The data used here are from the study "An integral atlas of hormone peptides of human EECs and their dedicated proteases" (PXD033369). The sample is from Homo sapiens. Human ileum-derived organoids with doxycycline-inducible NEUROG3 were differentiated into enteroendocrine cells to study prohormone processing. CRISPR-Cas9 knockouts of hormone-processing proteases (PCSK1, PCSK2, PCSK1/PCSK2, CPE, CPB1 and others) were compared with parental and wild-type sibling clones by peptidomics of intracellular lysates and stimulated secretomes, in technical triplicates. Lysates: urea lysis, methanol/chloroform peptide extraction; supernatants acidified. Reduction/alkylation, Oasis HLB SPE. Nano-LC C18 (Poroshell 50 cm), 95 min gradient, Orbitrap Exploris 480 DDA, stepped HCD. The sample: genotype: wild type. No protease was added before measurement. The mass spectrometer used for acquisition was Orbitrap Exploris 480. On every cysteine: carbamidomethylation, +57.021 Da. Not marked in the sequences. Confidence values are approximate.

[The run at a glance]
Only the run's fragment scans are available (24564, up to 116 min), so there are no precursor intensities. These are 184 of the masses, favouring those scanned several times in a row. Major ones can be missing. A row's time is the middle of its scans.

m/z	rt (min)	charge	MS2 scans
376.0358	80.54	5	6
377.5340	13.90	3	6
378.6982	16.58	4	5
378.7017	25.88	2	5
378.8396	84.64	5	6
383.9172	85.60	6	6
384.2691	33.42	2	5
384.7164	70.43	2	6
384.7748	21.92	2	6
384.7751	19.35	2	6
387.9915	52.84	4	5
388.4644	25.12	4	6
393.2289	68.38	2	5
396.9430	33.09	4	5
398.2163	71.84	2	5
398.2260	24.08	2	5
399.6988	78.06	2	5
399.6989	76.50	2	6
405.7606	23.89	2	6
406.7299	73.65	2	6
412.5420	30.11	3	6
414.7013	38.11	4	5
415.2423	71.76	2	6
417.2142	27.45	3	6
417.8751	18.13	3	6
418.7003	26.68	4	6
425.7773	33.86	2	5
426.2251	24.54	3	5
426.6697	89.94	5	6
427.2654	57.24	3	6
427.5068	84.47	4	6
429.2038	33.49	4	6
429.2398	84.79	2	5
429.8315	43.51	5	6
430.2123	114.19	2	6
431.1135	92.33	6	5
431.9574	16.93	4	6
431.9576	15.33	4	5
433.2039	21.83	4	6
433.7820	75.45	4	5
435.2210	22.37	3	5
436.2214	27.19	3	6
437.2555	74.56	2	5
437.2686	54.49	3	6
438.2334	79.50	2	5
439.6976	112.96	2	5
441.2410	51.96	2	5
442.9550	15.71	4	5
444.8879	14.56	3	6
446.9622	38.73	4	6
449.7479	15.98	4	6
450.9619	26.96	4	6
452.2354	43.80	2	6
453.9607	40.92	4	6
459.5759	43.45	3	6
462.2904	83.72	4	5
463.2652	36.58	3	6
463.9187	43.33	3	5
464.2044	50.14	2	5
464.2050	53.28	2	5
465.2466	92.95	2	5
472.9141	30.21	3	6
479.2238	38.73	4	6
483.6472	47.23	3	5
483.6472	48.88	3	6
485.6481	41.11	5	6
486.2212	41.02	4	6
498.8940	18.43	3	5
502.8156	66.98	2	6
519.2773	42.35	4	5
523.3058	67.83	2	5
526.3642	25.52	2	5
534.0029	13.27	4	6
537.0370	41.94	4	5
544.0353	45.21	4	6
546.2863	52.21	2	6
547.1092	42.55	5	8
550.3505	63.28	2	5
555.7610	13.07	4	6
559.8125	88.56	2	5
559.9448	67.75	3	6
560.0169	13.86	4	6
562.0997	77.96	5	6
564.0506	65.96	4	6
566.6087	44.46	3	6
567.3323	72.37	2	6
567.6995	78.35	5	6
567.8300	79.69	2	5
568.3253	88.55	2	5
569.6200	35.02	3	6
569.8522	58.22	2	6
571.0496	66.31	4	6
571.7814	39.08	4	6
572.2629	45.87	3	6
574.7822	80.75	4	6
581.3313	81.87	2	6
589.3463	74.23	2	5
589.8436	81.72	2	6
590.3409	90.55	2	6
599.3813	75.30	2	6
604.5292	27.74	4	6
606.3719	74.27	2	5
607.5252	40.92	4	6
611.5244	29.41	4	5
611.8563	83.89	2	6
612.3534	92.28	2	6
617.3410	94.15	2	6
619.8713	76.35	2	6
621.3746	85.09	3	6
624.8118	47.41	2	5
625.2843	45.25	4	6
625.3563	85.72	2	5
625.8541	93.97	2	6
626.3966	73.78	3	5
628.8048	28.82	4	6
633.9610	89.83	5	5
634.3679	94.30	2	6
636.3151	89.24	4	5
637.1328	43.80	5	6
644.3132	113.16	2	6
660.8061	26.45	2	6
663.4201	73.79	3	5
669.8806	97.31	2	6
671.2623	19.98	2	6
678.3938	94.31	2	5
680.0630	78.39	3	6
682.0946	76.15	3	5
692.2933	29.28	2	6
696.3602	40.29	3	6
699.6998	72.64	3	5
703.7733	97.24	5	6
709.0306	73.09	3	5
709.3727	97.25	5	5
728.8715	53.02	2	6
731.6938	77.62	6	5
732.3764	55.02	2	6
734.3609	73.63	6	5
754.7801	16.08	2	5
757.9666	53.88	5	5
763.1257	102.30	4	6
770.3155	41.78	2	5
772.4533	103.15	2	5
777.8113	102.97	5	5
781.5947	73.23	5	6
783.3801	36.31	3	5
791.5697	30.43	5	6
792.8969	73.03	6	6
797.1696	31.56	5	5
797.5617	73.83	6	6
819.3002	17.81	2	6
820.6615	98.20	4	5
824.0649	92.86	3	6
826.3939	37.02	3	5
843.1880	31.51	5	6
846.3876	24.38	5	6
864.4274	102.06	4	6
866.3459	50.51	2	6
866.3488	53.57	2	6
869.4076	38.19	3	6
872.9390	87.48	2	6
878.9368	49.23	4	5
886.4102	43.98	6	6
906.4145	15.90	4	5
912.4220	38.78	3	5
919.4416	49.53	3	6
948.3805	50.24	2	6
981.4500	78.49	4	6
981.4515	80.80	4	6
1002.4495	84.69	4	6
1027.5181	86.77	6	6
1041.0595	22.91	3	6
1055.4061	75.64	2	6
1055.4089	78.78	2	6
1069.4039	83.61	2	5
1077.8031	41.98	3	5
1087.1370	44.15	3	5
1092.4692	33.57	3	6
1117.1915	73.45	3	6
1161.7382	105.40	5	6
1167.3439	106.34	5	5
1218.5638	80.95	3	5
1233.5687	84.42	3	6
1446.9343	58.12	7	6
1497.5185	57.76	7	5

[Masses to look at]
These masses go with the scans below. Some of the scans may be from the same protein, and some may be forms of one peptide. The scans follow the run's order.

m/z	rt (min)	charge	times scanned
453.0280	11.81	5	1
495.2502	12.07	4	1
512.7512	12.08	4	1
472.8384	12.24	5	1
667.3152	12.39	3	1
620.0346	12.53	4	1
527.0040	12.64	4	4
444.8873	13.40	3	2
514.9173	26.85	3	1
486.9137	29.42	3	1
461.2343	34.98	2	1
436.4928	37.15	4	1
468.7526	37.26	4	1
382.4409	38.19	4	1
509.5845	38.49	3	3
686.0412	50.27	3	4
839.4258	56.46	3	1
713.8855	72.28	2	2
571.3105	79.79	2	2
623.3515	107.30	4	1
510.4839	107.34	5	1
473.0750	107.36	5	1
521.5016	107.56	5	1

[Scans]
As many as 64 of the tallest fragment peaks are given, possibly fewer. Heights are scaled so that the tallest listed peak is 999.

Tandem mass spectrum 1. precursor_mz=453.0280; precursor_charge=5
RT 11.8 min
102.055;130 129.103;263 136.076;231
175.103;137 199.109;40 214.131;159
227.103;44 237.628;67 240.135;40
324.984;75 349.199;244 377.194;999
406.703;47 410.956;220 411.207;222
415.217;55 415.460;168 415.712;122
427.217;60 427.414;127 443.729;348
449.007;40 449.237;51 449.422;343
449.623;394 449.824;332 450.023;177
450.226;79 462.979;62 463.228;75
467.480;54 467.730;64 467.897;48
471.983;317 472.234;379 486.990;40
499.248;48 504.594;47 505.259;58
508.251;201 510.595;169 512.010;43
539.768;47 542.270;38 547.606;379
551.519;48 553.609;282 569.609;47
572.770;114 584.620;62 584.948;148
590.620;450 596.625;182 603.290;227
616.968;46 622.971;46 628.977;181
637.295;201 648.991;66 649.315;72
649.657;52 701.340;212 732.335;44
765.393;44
Peak annotations: 102.055 is imm E, 136.076 is imm Y, 214.131 is b2, 227.103 is y2-H2O, 237.628 is b4(2+), 349.199 is a3, 377.194 is b3, 406.703 is y7-NH3(2+), 415.217 is y7(2+), 443.729 is y8(2+), 449.422 is precursor-H2O(5+), 449.623 is precursor-NH3(5+), 449.824 is precursor-NH3(5+) isotope, 450.023 is precursor-NH3(5+) 2nd isotope, 450.226 is precursor-NH3(5+) 3rd isotope, 467.897 is y12(3+), 499.248 is y9-H2O(2+), 508.251 is y9(2+), 510.595 is y13(3+), 553.609 is y14(3+), 572.770 is y10(2+), 596.625 is y15(3+), 603.290 is b5, 628.977 is y16(3+), 637.295 is y11(2+), 701.340 is y12(2+), 732.335 is b6, 765.393 is y13(2+)
Interpretation: RGYPEEKKEEEGSANRRPE
Probability correct: 99%
From: Chromogranin-A (CHGA, P10645)

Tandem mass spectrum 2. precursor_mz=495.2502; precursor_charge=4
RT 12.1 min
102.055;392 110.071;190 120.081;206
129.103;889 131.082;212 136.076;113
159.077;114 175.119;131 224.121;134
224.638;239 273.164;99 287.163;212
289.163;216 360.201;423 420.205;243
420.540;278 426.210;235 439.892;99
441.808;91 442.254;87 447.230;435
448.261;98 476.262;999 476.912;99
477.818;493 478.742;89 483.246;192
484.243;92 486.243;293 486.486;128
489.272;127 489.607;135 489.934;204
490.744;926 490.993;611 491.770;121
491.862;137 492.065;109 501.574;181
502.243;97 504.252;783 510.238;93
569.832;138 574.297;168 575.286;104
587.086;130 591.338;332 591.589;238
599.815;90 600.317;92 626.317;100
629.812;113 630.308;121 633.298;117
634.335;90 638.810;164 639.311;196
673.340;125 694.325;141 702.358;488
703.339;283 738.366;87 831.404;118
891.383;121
Peak annotations: 102.055 is imm E, 120.081 is b2-NH3(2+), 131.082 is SA-CO internal, 136.076 is imm Y, 159.077 is SA internal, 175.119 is y1, 224.121 is y4(2+), 287.163 is b5(2+), 289.163 is y2, 360.201 is y3, 426.210 is y11(3+), 447.230 is y4, 476.262 is b4, 484.243 is PEEK internal, 486.243 is y5-H2O, 490.744 is precursor-H2O(4+), 490.993 is precursor-NH3(4+), 501.574 is y13(3+), 504.252 is y5, 510.238 is y9(2+), 574.297 is y10(2+), 599.815 is b10-H2O(2+), 600.317 is b10-NH3(2+), 629.812 is y11-H2O(2+), 630.308 is y11-NH3(2+), 633.298 is y6, 638.810 is y11(2+), 639.311 is y11(2+) isotope, 673.340 is b11(2+), 694.325 is y12-H2O(2+), 702.358 is b6, 703.339 is y12(2+), 831.404 is b7, 891.383 is y8
Interpretation: VRGYPEEKKEEEGSANR
Probability correct: 99%
From: Chromogranin-A (CHGA, P10645)

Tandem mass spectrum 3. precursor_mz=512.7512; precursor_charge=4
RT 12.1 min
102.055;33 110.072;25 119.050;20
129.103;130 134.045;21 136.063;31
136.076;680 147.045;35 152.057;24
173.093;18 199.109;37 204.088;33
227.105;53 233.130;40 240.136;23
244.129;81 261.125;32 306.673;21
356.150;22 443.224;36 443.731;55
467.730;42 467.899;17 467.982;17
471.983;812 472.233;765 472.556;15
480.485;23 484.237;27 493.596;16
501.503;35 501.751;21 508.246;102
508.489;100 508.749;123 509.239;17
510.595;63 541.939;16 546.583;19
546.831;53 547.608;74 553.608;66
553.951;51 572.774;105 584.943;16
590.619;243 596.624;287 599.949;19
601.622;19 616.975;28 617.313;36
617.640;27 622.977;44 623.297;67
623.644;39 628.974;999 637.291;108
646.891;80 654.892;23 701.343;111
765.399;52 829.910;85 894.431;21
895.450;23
Compared with scan 1, the neutral mass is about 213.13 Da lighter. The peaks in common include that scan's y11(2+), y12(2+), y12(3+), y13(2+), y13(3+), y14(3+), y15(3+) and y16(3+).
Peak annotations: 102.055 is imm E, 136.076 is imm Y, 227.105 is y2-H2O, 233.130 is a2, 261.125 is b2, 443.731 is y8(2+), 467.899 is y12(3+), 471.983 is y16(4+), 472.233 is y16(4+) isotope, 508.246 is y9(2+), 508.489 is precursor-NH3(4+), 508.749 is y9(2+) isotope, 510.595 is y13(3+), 553.608 is y14(3+), 572.774 is y10(2+), 596.624 is y15(3+), 628.974 is y16(3+), 637.291 is y11(2+), 701.343 is y12(2+), 765.399 is y13(2+), 829.910 is y14(2+), 894.431 is y15(2+)
Interpretation: YPEEKKEEEGSANRRPE
Probability correct: 99%
From: Chromogranin-A (CHGA, P10645)

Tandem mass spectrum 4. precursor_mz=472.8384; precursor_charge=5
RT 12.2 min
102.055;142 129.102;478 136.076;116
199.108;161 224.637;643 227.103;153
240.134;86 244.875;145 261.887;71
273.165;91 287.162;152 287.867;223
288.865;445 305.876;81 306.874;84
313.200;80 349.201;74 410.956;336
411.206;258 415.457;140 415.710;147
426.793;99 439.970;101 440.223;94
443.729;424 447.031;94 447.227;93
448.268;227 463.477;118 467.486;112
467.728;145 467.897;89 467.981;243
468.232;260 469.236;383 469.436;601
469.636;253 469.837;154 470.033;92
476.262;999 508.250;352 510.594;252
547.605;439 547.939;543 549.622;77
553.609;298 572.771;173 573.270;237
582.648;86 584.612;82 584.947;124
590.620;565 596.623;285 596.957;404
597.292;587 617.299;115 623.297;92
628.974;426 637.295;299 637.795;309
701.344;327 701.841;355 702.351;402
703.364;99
Against scan 1, this peptide measures about 99.05 Da heavier. Recurring here: that scan's y10(2+), y11(2+), y12(2+), y12(3+), y13(3+), y14(3+), y15(3+) and y16(3+). Shifted by that mass, divided by the ion's charge: that scan's b4(2+) to 287.162 (b5(2+) here).
Peak annotations: 102.055 is imm E, 136.076 is imm Y, 227.103 is y2-H2O, 287.162 is b5(2+), 313.200 is b3, 443.729 is y8(2+), 448.268 is a4, 467.897 is y12(3+), 469.236 is precursor-H2O(5+), 469.436 is precursor-NH3(5+), 469.636 is precursor-NH3(5+) isotope, 469.837 is precursor-NH3(5+) 2nd isotope, 470.033 is precursor-NH3(5+) 3rd isotope, 476.262 is b4, 508.250 is y9(2+), 510.594 is y13(3+), 553.609 is y14(3+), 572.771 is y10(2+), 573.270 is y10(2+) isotope, 596.623 is y15(3+), 596.957 is y15(3+) isotope, 597.292 is y15(3+) 2nd isotope, 628.974 is y16(3+), 637.295 is y11(2+), 637.795 is y11(2+) isotope, 701.344 is y12(2+), 701.841 is y12(2+) isotope
Interpretation: VRGYPEEKKEEEGSANRRPE
Probability correct: 99%
From: Chromogranin-A (CHGA, P10645)

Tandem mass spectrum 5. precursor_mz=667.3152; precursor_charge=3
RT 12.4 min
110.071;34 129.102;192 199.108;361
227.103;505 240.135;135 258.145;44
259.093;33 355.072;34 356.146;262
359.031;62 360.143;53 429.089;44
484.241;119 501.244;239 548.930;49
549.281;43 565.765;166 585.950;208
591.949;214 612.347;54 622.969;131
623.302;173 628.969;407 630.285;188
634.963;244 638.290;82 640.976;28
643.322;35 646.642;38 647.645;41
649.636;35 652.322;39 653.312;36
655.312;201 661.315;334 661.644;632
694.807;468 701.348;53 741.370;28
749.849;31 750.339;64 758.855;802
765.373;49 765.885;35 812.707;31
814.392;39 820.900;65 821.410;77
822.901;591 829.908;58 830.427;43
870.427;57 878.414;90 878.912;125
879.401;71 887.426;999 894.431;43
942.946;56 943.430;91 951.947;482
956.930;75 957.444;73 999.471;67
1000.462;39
Peak annotations: 199.108 is a2, 227.103 is b2, 240.135 is EK-H2O internal, 258.145 is EK internal, 259.093 is EE internal, 356.146 is b3, 360.143 is y3, 484.241 is b4, 501.244 is y9(2+), 565.765 is y10(2+), 591.949 is y15(3+), 630.285 is y11(2+), 634.963 is y16(3+), 655.312 is y5-NH3, 661.315 is precursor-H2O(3+), 661.644 is precursor-NH3(3+), 694.807 is y12(2+), 741.370 is b6, 749.849 is y13-H2O(2+), 750.339 is y13-NH3(2+), 758.855 is y13(2+), 814.392 is y14-NH3(2+), 820.900 is b14(2+), 822.901 is y14(2+), 870.427 is b7, 878.414 is y15-H2O(2+), 878.912 is y15-NH3(2+), 887.426 is y15(2+), 942.946 is y16-H2O(2+), 943.430 is y16-NH3(2+), 951.947 is y16(2+), 999.471 is b8
Interpretation: PEEKKEEEGSANRRPED
Probability correct: 99%
From: Chromogranin-A (CHGA, P10645)

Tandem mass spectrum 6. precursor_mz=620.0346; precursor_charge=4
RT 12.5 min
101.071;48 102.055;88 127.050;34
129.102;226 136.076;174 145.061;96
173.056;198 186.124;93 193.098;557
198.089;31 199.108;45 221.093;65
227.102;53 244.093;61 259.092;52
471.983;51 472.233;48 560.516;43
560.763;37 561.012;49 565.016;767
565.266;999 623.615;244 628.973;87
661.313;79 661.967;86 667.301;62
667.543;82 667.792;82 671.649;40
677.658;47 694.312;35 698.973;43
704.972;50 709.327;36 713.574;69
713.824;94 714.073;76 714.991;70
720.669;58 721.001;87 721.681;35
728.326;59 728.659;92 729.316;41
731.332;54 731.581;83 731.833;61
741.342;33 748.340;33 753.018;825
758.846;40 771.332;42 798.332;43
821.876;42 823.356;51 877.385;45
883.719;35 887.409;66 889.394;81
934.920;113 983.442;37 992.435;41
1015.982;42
Peak annotations: 101.071 is imm Q, 102.055 is imm E, 136.076 is imm Y, 193.098 is a2, 221.093 is b2, 259.092 is y2-NH3, 472.233 is b8-H2O(2+), 565.016 is y19(4+), 565.266 is y19(4+) isotope, 677.658 is y17(3+), 694.312 is y12(2+), 709.327 is b13-NH3(2+), 720.669 is y18(3+), 721.001 is y18(3+) isotope, 753.018 is y19(3+), 758.846 is y13(2+), 823.356 is y14(2+), 887.409 is y15(2+), 1015.982 is y17(2+)
Interpretation: GYPEEKKEEEGSANRRPEDQE
Probability correct: 90%
From: Chromogranin-A (CHGA, P10645)

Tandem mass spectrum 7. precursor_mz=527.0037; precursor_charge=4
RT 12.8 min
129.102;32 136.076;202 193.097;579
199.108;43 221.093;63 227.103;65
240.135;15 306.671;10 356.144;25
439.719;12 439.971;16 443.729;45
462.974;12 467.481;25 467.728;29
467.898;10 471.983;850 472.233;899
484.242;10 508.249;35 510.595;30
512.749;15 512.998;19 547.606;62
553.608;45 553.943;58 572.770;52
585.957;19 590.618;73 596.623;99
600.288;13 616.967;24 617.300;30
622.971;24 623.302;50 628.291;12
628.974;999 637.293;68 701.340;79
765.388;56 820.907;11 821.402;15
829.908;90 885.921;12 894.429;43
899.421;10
Compared with scan 3, the neutral mass is about 57.01 Da heavier. The peaks in common include that scan's y13(2+), y13(3+), y14(2+), y14(3+), y15(2+), y15(3+), y16(3+) and y16(4+).
Peak annotations: 136.076 is imm Y, 193.097 is a2, 221.093 is b2, 227.103 is y2-H2O, 356.144 is PEE internal, 443.729 is y8(2+), 467.898 is y12(3+), 471.983 is y16(4+), 472.233 is b8-H2O(2+), 484.242 is PEEK internal, 508.249 is y9(2+), 510.595 is y13(3+), 512.749 is y17(4+), 512.998 is y17(4+) isotope, 553.608 is y14(3+), 553.943 is y14(3+) isotope, 572.770 is y10(2+), 596.623 is y15(3+), 628.291 is y11-H2O(2+), 628.974 is y16(3+), 637.293 is y11(2+), 701.340 is y12(2+), 765.388 is y13(2+), 820.907 is y14-H2O(2+), 821.402 is y14-NH3(2+), 829.908 is y14(2+), 885.921 is y15-NH3(2+), 894.429 is y15(2+)
Interpretation: GYPEEKKEEEGSANRRPE
Probability correct: 99%
From: Chromogranin-A (CHGA, P10645)

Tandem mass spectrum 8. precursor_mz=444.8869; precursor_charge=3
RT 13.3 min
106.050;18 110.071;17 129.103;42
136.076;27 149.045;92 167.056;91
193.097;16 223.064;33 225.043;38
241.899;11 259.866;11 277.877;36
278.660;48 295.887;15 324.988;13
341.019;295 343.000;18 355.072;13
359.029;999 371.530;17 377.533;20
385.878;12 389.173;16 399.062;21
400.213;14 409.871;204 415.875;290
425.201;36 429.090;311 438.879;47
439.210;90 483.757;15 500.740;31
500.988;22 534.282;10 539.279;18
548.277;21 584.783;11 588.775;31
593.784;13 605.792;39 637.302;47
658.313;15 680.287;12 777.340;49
Peak annotations: 106.050 is y1, 278.660 is b4(2+), 389.173 is y7(2+), 400.213 is b3, 438.879 is precursor-H2O(3+), 439.210 is precursor-NH3(3+), 483.757 is b8-NH3(2+), 548.277 is b9-NH3(2+), 588.775 is y10(2+), 605.792 is b10-NH3(2+), 680.287 is y6, 777.340 is y7
Interpretation: RGWRPSSREDS
Probability correct: 90%
From: Chromogranin-A (CHGA, P10645)

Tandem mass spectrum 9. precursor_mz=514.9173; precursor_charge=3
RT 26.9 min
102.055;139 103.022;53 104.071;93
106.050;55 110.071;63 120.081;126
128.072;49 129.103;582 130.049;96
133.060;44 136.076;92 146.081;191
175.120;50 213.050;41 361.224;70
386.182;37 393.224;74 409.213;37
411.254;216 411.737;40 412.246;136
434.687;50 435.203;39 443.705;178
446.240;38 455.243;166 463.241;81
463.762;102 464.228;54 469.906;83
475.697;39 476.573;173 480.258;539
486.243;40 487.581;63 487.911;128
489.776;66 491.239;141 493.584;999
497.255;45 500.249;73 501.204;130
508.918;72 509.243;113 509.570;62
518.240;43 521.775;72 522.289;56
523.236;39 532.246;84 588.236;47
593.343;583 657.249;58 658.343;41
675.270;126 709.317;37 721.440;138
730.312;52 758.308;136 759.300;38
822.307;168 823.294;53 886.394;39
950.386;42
Peak annotations: 120.081 is imm F, 213.050 is b2-NH3, 361.224 is y6(2+), 386.182 is b3, 393.224 is y3, 475.697 is b8(2+), 476.573 is y12(3+), 480.258 is y4, 489.776 is y9-CH4SO(2+), 493.584 is precursor-CH4SO(3+), 501.204 is b4, 508.918 is precursor-H2O(3+), 509.243 is precursor-NH3(3+), 521.775 is y9(2+), 523.236 is b9-H2O(2+), 532.246 is b9(2+), 588.236 is b5, 593.343 is y5, 657.249 is b6-H2O, 675.270 is b6, 721.440 is y6, 758.308 is b7-CH4SO, 822.307 is b7, 950.386 is b8
Interpretation: DNRDSSM[+15.9949]KLSFRA
Probability correct: 99%
From: Chromogranin-A (CHGA, P10645)

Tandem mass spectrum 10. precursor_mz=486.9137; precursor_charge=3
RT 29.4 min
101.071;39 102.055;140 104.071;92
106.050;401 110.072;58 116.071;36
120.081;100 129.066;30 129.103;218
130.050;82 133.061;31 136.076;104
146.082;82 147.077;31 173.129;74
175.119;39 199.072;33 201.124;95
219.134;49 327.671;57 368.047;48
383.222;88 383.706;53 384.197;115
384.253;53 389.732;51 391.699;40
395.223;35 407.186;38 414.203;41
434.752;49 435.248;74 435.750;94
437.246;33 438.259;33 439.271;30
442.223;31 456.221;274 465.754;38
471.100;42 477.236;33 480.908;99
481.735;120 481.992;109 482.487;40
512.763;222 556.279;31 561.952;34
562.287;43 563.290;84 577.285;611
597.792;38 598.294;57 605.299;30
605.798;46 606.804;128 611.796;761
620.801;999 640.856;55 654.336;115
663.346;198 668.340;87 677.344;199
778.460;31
Peak annotations: 101.071 is imm Q, 102.055 is imm E, 106.050 is y1, 201.124 is y2-H2O, 219.134 is y2, 327.671 is b5(2+), 391.699 is b6(2+), 456.221 is b7(2+), 480.908 is precursor-H2O(3+), 512.763 is b8(2+), 577.285 is b9(2+), 611.796 is b10-H2O(2+), 620.801 is b10(2+), 654.336 is b5, 668.340 is b11-H2O(2+), 677.344 is y6
Interpretation: RRPEDQELESLS
Probability correct: 99%
From: Chromogranin-A (CHGA, P10645)

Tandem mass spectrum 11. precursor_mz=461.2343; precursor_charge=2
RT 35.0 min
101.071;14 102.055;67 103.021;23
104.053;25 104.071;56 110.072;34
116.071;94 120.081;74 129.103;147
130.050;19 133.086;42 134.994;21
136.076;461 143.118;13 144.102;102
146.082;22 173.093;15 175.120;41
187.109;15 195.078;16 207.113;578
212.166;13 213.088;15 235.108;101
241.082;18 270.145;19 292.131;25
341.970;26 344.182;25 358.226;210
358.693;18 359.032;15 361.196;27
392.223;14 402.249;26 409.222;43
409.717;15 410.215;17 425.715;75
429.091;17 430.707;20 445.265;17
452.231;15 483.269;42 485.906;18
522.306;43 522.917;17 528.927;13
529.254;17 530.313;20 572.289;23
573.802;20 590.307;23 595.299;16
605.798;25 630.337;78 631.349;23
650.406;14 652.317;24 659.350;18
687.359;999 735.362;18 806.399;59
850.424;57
Peak annotations: 116.071 is y1, 120.081 is imm F, 136.076 is imm Y, 173.093 is y2, 207.113 is a2, 235.108 is b2, 270.145 is y3, 292.131 is b3, 344.182 is y7(2+), 361.196 is GFR internal, 425.715 is y8(2+), 452.231 is precursor-H2O(2+), 483.269 is y5, 595.299 is b5, 630.337 is y6, 652.317 is b6, 687.359 is y7, 806.399 is b8, 850.424 is y8
Interpretation: AYGFRGPGP
Probability correct: 98%
From: Chromogranin-A (CHGA, P10645)

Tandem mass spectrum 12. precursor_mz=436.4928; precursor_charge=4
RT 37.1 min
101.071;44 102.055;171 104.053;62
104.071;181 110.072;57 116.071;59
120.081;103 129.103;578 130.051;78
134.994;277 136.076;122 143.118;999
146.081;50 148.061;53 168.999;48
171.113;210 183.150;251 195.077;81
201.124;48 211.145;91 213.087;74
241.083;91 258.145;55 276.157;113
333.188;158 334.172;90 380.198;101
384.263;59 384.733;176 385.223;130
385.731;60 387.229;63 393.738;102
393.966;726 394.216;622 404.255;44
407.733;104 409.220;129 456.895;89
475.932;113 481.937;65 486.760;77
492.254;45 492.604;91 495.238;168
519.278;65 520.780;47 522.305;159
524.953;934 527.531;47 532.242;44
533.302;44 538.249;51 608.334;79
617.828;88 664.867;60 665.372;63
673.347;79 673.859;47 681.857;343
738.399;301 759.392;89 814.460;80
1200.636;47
Peak annotations: 101.071 is imm Q, 102.055 is imm E, 130.051 is y1-H2O, 136.076 is imm Y, 143.118 is a2, 148.061 is y1, 171.113 is b2, 258.145 is y2-H2O, 276.157 is y2, 380.198 is y6(2+), 387.229 is y3-NH3, 393.966 is y13(4+), 394.216 is y13(4+) isotope, 404.255 is y3, 492.604 is y12(3+), 524.953 is y13(3+), 617.828 is y10(2+), 673.347 is y11-NH3(2+), 681.857 is y11(2+), 738.399 is y12(2+), 759.392 is y6
Interpretation: GLPLQVRGYPEEKKE
Probability correct: 99%
From: Chromogranin-A (CHGA, P10645)

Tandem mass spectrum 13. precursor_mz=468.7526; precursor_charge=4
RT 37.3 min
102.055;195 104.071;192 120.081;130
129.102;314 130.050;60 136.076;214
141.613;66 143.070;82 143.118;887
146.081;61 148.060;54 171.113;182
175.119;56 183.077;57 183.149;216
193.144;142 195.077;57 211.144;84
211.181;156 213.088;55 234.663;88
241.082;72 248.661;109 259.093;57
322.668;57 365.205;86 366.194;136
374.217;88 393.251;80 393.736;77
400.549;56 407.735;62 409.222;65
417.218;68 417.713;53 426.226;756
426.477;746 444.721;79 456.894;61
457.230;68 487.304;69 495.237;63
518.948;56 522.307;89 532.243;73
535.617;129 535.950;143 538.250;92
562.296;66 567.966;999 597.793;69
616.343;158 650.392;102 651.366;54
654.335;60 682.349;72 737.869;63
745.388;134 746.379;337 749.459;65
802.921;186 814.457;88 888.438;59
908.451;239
Compared with scan 12, this peptide measures about 129.04 Da heavier. Shared peaks include that scan's b2 and y1. Shifted by that mass, divided by the ion's charge: that scan's y6 to 888.438 (y7 here), y6(2+) to 444.721 (y7(2+) here), y10(2+) to 682.349 (y11(2+) here), y11(2+) to 746.379 (y12(2+) here), y12(2+) to 802.921 (y13(2+) here).
Peak annotations: 102.055 is imm E, 130.050 is y1-H2O, 136.076 is imm Y, 143.118 is a2, 148.060 is y1, 171.113 is b2, 259.093 is y2-H2O, 322.668 is y5-H2O(2+), 426.226 is y14(4+), 426.477 is y14(4+) isotope, 444.721 is y7(2+), 535.617 is y13(3+), 535.950 is y13(3+) isotope, 567.966 is y14(3+), 682.349 is y11(2+), 737.869 is y12-NH3(2+), 746.379 is y12(2+), 802.921 is y13(2+), 888.438 is y7
Interpretation: GLPLQVRGYPEEKKEE
Probability correct: 90%
From: Chromogranin-A (CHGA, P10645)

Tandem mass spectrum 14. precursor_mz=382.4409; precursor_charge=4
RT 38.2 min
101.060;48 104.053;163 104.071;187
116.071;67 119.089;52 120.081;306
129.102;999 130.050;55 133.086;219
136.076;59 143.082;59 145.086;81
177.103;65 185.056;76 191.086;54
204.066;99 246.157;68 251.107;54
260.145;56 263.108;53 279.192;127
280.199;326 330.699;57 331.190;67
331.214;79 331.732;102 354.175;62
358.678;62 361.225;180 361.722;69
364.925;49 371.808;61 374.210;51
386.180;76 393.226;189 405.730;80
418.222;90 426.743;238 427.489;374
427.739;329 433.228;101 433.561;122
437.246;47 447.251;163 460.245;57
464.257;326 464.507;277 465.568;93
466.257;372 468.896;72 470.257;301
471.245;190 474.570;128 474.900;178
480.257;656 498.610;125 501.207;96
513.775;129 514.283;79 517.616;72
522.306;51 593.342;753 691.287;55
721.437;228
Compared with scan 9, this peptide measures about 16.00 Da lighter. Recurring here: that scan's b3, b4, y3, y4, y5, y6 and y6(2+). Moved by the same mass, divided by the ion's charge: that scan's y9(2+) to 513.775, y12(3+) to 471.245.
Peak annotations: 104.053 is imm M, 120.081 is imm F, 246.157 is y2, 251.107 is b4(2+), 361.225 is y6(2+), 386.180 is b3, 393.226 is y3, 426.743 is y7(2+), 433.228 is y11(3+), 433.561 is y11(3+) isotope, 470.257 is y8(2+), 471.245 is y12(3+), 480.257 is y4, 501.207 is b4, 513.775 is y9(2+), 593.342 is y5, 721.437 is y6
Interpretation: DNRDSSMKLSFRA
Probability correct: 99%
From: Chromogranin-A (CHGA, P10645)

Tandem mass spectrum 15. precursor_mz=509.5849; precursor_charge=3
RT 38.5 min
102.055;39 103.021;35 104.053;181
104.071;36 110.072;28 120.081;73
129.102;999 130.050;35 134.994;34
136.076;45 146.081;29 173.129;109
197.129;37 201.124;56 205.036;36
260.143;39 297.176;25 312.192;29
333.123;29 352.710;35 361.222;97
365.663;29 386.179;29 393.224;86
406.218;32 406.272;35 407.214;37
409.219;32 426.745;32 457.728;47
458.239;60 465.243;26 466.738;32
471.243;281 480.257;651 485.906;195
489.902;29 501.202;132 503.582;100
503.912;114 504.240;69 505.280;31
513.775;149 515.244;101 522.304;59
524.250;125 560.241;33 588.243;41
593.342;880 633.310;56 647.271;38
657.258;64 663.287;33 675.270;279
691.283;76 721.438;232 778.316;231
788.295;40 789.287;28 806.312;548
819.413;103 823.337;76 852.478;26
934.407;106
The same neutral mass as scan 14, in a different charge state and at about the same time. Shared peaks include that scan's y3, y4, y5, y6, y6(2+), y7(2+), y9(2+) and y12(3+).
Peak annotations: 104.053 is imm M, 120.081 is imm F, 173.129 is LS-CO internal, 201.124 is LS internal, 260.143 is MK internal, 297.176 is y5(2+), 352.710 is y6-NH3(2+), 361.222 is y6(2+), 386.179 is b3, 393.224 is y3, 426.745 is y7(2+), 471.243 is y12(3+), 480.257 is y4, 501.202 is b4, 503.582 is precursor-H2O(3+), 503.912 is precursor-NH3(3+), 513.775 is y9(2+), 515.244 is b9-H2O(2+), 524.250 is b9(2+), 560.241 is a5, 588.243 is b5, 593.342 is y5, 657.258 is b6-H2O, 675.270 is b6, 721.438 is y6, 778.316 is a7, 788.295 is b7-H2O, 789.287 is b7-NH3, 806.312 is b7, 852.478 is y7, 934.407 is b8
Interpretation: DNRDSSMKLSFRA
Probability correct: 99%
From: Chromogranin-A (CHGA, P10645)

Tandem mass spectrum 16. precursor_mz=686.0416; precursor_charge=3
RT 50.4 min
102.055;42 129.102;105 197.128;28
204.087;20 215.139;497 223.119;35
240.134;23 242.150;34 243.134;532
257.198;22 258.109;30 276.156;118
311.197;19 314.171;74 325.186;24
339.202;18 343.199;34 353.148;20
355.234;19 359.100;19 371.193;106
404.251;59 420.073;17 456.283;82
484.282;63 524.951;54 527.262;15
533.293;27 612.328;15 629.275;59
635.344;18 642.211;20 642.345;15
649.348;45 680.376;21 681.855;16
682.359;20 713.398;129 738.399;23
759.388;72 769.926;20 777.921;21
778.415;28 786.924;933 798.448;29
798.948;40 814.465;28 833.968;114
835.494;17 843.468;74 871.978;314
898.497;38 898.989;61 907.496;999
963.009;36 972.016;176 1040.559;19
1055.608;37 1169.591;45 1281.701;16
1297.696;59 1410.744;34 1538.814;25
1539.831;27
Compared with scan 12, the neutral mass is about 313.16 Da heavier. The peaks in common include that scan's y2, y3, y6, y11(2+) and y12(2+). Shifted by that mass: that scan's b2 to 484.282 (b5 here).
Peak annotations: 102.055 is imm E, 215.139 is a2, 242.150 is LQ internal, 243.134 is b2, 257.198 is KK internal, 258.109 is EAG internal, 276.156 is y2, 314.171 is b3, 339.202 is PLQ internal, 343.199 is a4, 371.193 is b4, 404.251 is y3, 456.283 is a5, 484.282 is b5, 533.293 is y4, 681.855 is y11(2+), 682.359 is y11(2+) isotope, 738.399 is y12(2+), 759.388 is y6, 777.921 is y13-H2O(2+), 778.415 is y13-NH3(2+), 786.924 is y13(2+), 843.468 is y14(2+), 871.978 is y15(2+), 898.497 is y16-H2O(2+), 898.989 is y16-NH3(2+), 907.496 is y16(2+), 963.009 is y17-H2O(2+), 972.016 is y17(2+)
Interpretation: LEAGLPLQVRGYPEEKKE
Probability correct: 99%
From: Chromogranin-A (CHGA, P10645)

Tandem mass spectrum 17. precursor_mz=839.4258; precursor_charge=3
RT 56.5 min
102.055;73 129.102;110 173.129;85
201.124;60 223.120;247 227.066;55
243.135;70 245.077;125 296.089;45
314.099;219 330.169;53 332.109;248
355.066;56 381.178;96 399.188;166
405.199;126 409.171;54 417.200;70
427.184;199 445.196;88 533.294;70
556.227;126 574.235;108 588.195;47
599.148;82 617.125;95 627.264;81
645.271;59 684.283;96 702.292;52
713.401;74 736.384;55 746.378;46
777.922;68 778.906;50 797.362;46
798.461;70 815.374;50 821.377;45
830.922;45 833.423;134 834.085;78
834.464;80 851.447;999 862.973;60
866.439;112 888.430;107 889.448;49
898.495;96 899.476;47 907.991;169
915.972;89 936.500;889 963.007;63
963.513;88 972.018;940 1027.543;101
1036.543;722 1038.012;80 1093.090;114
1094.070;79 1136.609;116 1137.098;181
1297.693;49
Compared with scan 13, this peptide measures about 644.27 Da heavier. Recurring here: that scan's y7 and y12(2+). Moved by the same mass: scan 13's b2 to 815.374 (b8 here).
Peak annotations: 102.055 is a1, 173.129 is SL-CO internal, 201.124 is SL internal, 227.066 is b2-H2O, 243.135 is LE internal, 245.077 is b2, 314.099 is b3-H2O, 330.169 is SLE internal, 332.109 is b3, 405.199 is y3, 417.200 is a4, 427.184 is b4-H2O, 445.196 is b4, 533.294 is y4, 556.227 is b5-H2O, 574.235 is b5, 627.264 is b6-H2O, 645.271 is b6, 684.283 is b7-H2O, 702.292 is b7, 746.378 is y12(2+), 797.362 is b8-H2O, 815.374 is b8, 833.423 is precursor-H2O(3+), 851.447 is y14(2+), 888.430 is y7, 899.476 is y15-NH3(2+), 907.991 is y15(2+), 936.500 is y16(2+), 963.007 is y17-H2O(2+), 963.513 is y17-NH3(2+), 972.018 is y17(2+), 1027.543 is y18-H2O(2+), 1036.543 is y18(2+), 1093.090 is y19(2+), 1136.609 is y20(2+)
Interpretation: EDSLEAGLPLQVRGYPEEKKEE
Probability correct: 99%
From: Chromogranin-A (CHGA, P10645)

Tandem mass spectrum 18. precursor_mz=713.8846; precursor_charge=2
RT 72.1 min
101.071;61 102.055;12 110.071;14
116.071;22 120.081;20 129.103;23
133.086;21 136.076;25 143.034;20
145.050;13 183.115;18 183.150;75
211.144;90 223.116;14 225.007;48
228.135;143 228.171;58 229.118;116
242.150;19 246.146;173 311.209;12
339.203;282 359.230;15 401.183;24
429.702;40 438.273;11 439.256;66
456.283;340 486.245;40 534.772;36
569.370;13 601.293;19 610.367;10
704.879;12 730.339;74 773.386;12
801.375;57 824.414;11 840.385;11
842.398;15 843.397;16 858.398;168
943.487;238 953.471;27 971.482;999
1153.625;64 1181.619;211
Peak annotations: 101.071 is imm Q, 102.055 is imm E, 183.150 is LP-CO internal, 211.144 is LP internal, 228.135 is y2-H2O, 229.118 is y2-NH3, 242.150 is LQ internal, 246.146 is y2, 339.203 is PLQ internal, 359.230 is y3, 401.183 is b3, 429.702 is b8(2+), 438.273 is y4-H2O, 439.256 is y4-NH3, 456.283 is y4, 486.245 is b9(2+), 534.772 is b10(2+), 569.370 is y5, 601.293 is b5, 704.879 is precursor-H2O(2+), 730.339 is b6, 773.386 is a7, 801.375 is b7, 840.385 is b8-H2O, 858.398 is b8, 943.487 is a9, 953.471 is b9-H2O, 971.482 is b9, 1153.625 is a11, 1181.619 is b11
Interpretation: REDSLEAGLPLQV
Probability correct: 99%
From: Chromogranin-A (CHGA, P10645)

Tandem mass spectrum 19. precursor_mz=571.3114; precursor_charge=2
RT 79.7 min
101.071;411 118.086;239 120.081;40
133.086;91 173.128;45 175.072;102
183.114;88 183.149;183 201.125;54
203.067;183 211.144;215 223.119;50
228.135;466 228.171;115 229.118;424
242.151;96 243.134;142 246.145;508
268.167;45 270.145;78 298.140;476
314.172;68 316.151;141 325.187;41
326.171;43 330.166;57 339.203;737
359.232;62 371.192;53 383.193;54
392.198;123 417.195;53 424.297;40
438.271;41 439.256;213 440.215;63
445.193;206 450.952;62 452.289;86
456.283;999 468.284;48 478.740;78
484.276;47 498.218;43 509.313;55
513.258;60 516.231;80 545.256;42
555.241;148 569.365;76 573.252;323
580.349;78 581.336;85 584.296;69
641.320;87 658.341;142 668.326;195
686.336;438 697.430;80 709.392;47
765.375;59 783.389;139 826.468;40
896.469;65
Relative to scan 18, the neutral mass is about 285.15 Da lighter. Shared peaks include scan 18's y2, y3, y4 and y5. Shifted by that mass: scan 18's b5 to 316.151 (b3 here), b6 to 445.193 (b4 here), b7 to 516.231 (b5 here), b8 to 573.252 (b6 here), b9 to 686.336 (b7 here).
Peak annotations: 101.071 is imm Q, 118.086 is y1, 173.128 is SL-CO internal, 175.072 is a2, 183.114 is SL-H2O internal, 183.149 is LP-CO internal, 201.125 is SL internal, 203.067 is b2, 211.144 is LP internal, 228.135 is y2-H2O, 229.118 is y2-NH3, 242.151 is LQ internal, 243.134 is LE internal, 246.145 is y2, 268.167 is GLP internal, 298.140 is b3-H2O, 314.172 is LEA internal, 316.151 is b3, 330.166 is SLE internal, 339.203 is PLQ internal, 359.232 is y3, 371.192 is LEAG internal, 438.271 is y4-H2O, 439.256 is y4-NH3, 445.193 is b4, 452.289 is LPLQ internal, 456.283 is y4, 498.218 is b5-H2O, 516.231 is b5, 545.256 is a6, 555.241 is b6-H2O, 569.365 is y5, 573.252 is b6, 658.341 is a7, 668.326 is b7-H2O, 686.336 is b7, 697.430 is y7, 765.375 is b8-H2O, 783.389 is b8, 826.468 is y8, 896.469 is b9
Interpretation: DSLEAGLPLQV
Probability correct: 99%
From: Chromogranin-A (CHGA, P10645)

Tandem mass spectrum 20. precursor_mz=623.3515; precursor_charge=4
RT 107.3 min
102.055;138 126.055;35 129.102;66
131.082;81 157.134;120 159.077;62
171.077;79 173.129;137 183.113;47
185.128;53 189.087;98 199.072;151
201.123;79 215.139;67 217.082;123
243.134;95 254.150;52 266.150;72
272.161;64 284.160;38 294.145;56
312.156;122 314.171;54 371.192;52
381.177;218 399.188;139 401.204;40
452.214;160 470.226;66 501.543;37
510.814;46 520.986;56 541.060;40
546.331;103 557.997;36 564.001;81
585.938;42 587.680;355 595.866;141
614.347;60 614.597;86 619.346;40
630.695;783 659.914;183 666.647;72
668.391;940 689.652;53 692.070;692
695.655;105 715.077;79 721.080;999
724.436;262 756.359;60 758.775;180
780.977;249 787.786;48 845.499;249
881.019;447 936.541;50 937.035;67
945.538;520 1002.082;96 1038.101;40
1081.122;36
Peak annotations: 102.055 is a1, 131.082 is SA-CO internal, 157.134 is AI-CO internal, 159.077 is SA internal, 173.129 is SL-CO internal, 183.113 is SL-H2O internal, 185.128 is AI internal, 189.087 is a2, 199.072 is b2-H2O, 201.123 is SL internal, 215.139 is IE-CO internal, 217.082 is b2, 243.134 is IE internal, 254.150 is LSA-H2O internal, 272.161 is LSA internal, 312.156 is b3-H2O, 314.171 is AIE internal, 399.188 is b4-H2O, 401.204 is SAIE internal, 470.226 is b5-H2O, 510.814 is y8(2+), 520.986 is y13(3+), 541.060 is y19(4+), 546.331 is y9(2+), 564.001 is y14(3+), 587.680 is y15(3+), 595.866 is y10(2+), 630.695 is y16(3+), 659.914 is y11(2+), 668.391 is y17(3+), 692.070 is y18(3+), 721.080 is y19(3+), 724.436 is y12(2+), 758.775 is y20(3+), 780.977 is y13(2+), 787.786 is y21(3+), 845.499 is y14(2+), 881.019 is y15(2+), 936.541 is y16-H2O(2+), 937.035 is y16-NH3(2+), 945.538 is y16(2+), 1002.082 is y17(2+), 1081.122 is y19(2+)
Interpretation: ESLSAIEAELEKVAHQLQALRR-[-0.9840]
Probability correct: 99%
From: Chromogranin-A (CHGA, P10645)

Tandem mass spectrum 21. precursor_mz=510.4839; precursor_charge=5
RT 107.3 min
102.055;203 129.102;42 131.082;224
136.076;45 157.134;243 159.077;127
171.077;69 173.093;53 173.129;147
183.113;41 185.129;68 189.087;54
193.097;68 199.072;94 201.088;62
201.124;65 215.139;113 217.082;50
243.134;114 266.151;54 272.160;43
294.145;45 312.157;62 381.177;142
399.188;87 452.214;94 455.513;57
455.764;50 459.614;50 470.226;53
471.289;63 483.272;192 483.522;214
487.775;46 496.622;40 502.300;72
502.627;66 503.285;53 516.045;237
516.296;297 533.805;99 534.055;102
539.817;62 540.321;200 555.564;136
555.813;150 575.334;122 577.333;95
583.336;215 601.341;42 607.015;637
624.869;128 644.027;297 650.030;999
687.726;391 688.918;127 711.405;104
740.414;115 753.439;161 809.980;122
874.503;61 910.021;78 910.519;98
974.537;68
Compared with scan 20, the neutral mass is about 58.01 Da heavier. The peaks in common include that scan's b2. Shifted by that mass, divided by the ion's charge: scan 20's y8(2+) to 539.817 (y9(2+) here), y9(2+) to 575.334 (y10(2+) here), y10(2+) to 624.869 (y11(2+) here), y11(2+) to 688.918 (y12(2+) here), y12(2+) to 753.439 (y13(2+) here).
Peak annotations: 102.055 is a1, 131.082 is SA-CO internal, 157.134 is AI-CO internal, 159.077 is SA internal, 173.093 is EA-CO internal, 173.129 is SL-CO internal, 183.113 is SL-H2O internal, 185.129 is AI internal, 189.087 is a2, 199.072 is b2-H2O, 201.088 is EA internal, 201.124 is SL internal, 215.139 is IE-CO internal, 217.082 is b2, 243.134 is IE internal, 272.160 is LSA internal, 312.157 is b3-H2O, 399.188 is b4-H2O, 459.614 is y12(3+), 470.226 is b5-H2O, 471.289 is y8(2+), 502.627 is y13(3+), 539.817 is y9(2+), 540.321 is y14(3+), 575.334 is y10(2+), 583.336 is y15(3+), 607.015 is y16(3+), 624.869 is y11(2+), 650.030 is y17(3+), 687.726 is y18(3+), 688.918 is y12(2+), 711.405 is y19(3+), 740.414 is y20(3+), 753.439 is y13(2+), 809.980 is y14(2+), 874.503 is y15(2+), 910.021 is y16(2+), 910.519 is y16(2+) isotope, 974.537 is y17(2+)
Interpretation: ESLSAIEAELEKVAHQLQALRRG
Probability correct: 99%
From: Chromogranin-A (CHGA, P10645)

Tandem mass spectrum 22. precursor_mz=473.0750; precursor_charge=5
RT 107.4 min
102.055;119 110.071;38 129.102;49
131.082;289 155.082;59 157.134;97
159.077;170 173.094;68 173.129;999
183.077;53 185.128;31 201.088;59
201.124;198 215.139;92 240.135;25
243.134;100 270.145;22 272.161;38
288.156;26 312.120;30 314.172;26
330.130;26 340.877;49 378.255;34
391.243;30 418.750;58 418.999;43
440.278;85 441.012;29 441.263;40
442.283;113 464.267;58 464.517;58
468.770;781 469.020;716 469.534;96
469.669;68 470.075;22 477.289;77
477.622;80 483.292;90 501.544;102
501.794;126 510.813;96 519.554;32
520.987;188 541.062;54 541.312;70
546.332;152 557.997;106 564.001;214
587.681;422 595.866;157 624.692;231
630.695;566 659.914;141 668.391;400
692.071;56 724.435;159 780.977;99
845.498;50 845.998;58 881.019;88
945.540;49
Compared with scan 20, this peptide measures about 129.04 Da lighter. Shared peaks include that scan's y14(2+), y14(3+), y15(2+), y15(3+), y16(2+), y16(3+), y17(3+) and y18(3+).
Peak annotations: 102.055 is imm E, 110.071 is imm H, 131.082 is SA-CO internal, 157.134 is AI-CO internal, 159.077 is SA internal, 173.094 is EA-CO internal, 173.129 is a2, 183.077 is EA-H2O internal, 185.128 is AI internal, 201.088 is EA internal, 201.124 is b2, 215.139 is IE-CO internal, 243.134 is IE internal, 270.145 is b3-H2O, 272.161 is LSA internal, 288.156 is b3, 312.120 is EAE-H2O internal, 314.172 is AIE internal, 330.130 is EAE internal, 340.877 is y8(3+), 378.255 is y6(2+), 440.278 is y11(3+), 442.283 is y7(2+), 469.669 is precursor-NH3(5+), 483.292 is y12(3+), 510.813 is y8(2+), 520.987 is y13(3+), 546.332 is y9(2+), 564.001 is y14(3+), 587.681 is y15(3+), 595.866 is y10(2+), 630.695 is y16(3+), 659.914 is y11(2+), 668.391 is y17(3+), 692.071 is y18(3+), 724.435 is y12(2+), 780.977 is y13(2+), 845.498 is y14(2+), 845.998 is y14(2+) isotope, 881.019 is y15(2+), 945.540 is y16(2+)
Interpretation: SLSAIEAELEKVAHQLQALRR-[-0.9840]
Probability correct: 99%
From: Chromogranin-A (CHGA, P10645)

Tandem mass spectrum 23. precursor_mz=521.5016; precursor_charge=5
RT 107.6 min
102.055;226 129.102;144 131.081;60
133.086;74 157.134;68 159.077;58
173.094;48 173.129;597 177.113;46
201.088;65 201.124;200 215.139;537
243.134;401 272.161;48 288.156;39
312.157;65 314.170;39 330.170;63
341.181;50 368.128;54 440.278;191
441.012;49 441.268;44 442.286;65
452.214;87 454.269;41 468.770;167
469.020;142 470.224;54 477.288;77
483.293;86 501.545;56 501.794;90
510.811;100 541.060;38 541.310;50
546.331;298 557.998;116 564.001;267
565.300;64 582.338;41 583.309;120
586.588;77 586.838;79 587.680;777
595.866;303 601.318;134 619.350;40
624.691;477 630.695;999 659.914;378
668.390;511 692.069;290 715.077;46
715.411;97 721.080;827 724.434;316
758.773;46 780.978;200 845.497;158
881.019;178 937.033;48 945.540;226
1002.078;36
Compared with scan 20, this peptide measures about 113.09 Da heavier. Recurring here: scan 20's y15(3+), y16(2+), y16(3+), y17(2+), y17(3+), y18(3+), y19(3+) and y20(3+). Shifted by that mass: that scan's b2 to 330.170 (b3 here).
Peak annotations: 102.055 is imm E, 131.081 is SA-CO internal, 159.077 is SA internal, 173.094 is EA-CO internal, 173.129 is SL-CO internal, 201.088 is EA internal, 201.124 is SL internal, 215.139 is a2, 243.134 is b2, 272.161 is LSA internal, 288.156 is SLS internal, 312.157 is b3-H2O, 314.170 is AIE internal, 330.170 is b3, 440.278 is y11(3+), 442.286 is y7(2+), 483.293 is y12(3+), 510.811 is y8(2+), 546.331 is y9(2+), 564.001 is y14(3+), 583.309 is b6-H2O, 587.680 is y15(3+), 595.866 is y10(2+), 601.318 is b6, 630.695 is y16(3+), 659.914 is y11(2+), 668.390 is y17(3+), 692.069 is y18(3+), 721.080 is y19(3+), 724.434 is y12(2+), 758.773 is y20(3+), 780.978 is y13(2+), 845.497 is y14(2+), 881.019 is y15(2+), 937.033 is y16-NH3(2+), 945.540 is y16(2+), 1002.078 is y17(2+)
Interpretation: LESLSAIEAELEKVAHQLQALRR-[-0.9840]
Probability correct: 99%
From: Chromogranin-A (CHGA, P10645)

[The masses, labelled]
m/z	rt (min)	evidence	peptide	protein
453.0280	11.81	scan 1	RGYPEEKKEEEGSANRRPE	CHGA
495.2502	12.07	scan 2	VRGYPEEKKEEEGSANR	CHGA
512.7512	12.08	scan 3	YPEEKKEEEGSANRRPE	CHGA
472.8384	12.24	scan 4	VRGYPEEKKEEEGSANRRPE	CHGA
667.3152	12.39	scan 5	PEEKKEEEGSANRRPED	CHGA
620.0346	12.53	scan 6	GYPEEKKEEEGSANRRPEDQE	CHGA
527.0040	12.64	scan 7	GYPEEKKEEEGSANRRPE	CHGA
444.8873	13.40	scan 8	RGWRPSSREDS	CHGA
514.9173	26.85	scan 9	DNRDSSM[+15.9949]KLSFRA	CHGA
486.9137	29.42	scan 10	RRPEDQELESLS	CHGA
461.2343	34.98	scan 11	AYGFRGPGP	CHGA
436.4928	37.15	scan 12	GLPLQVRGYPEEKKE	CHGA
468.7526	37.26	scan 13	GLPLQVRGYPEEKKEE	CHGA
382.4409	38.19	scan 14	DNRDSSMKLSFRA	CHGA
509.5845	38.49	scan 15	DNRDSSMKLSFRA	CHGA
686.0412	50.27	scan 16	LEAGLPLQVRGYPEEKKE	CHGA
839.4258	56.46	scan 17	EDSLEAGLPLQVRGYPEEKKEE	CHGA
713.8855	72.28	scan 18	REDSLEAGLPLQV	CHGA
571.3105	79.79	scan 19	DSLEAGLPLQV	CHGA
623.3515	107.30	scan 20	ESLSAIEAELEKVAHQLQALRR-[-0.9840]	CHGA
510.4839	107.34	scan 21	ESLSAIEAELEKVAHQLQALRRG	CHGA
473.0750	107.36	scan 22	SLSAIEAELEKVAHQLQALRR-[-0.9840]	CHGA
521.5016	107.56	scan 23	LESLSAIEAELEKVAHQLQALRR-[-0.9840]	CHGA

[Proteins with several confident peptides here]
- Scans 1, 2, 3, 4, 5, 6, 7, 8, 9, 10, 11, 12, 13, 14, 15, 16, 17, 18, 19, 20, 21, 22 and 23: 21 peptides of Chromogranin-A (CHGA, P10645). These scans cover residues 366-378, 380-388 and 392-457 of its 457 residues.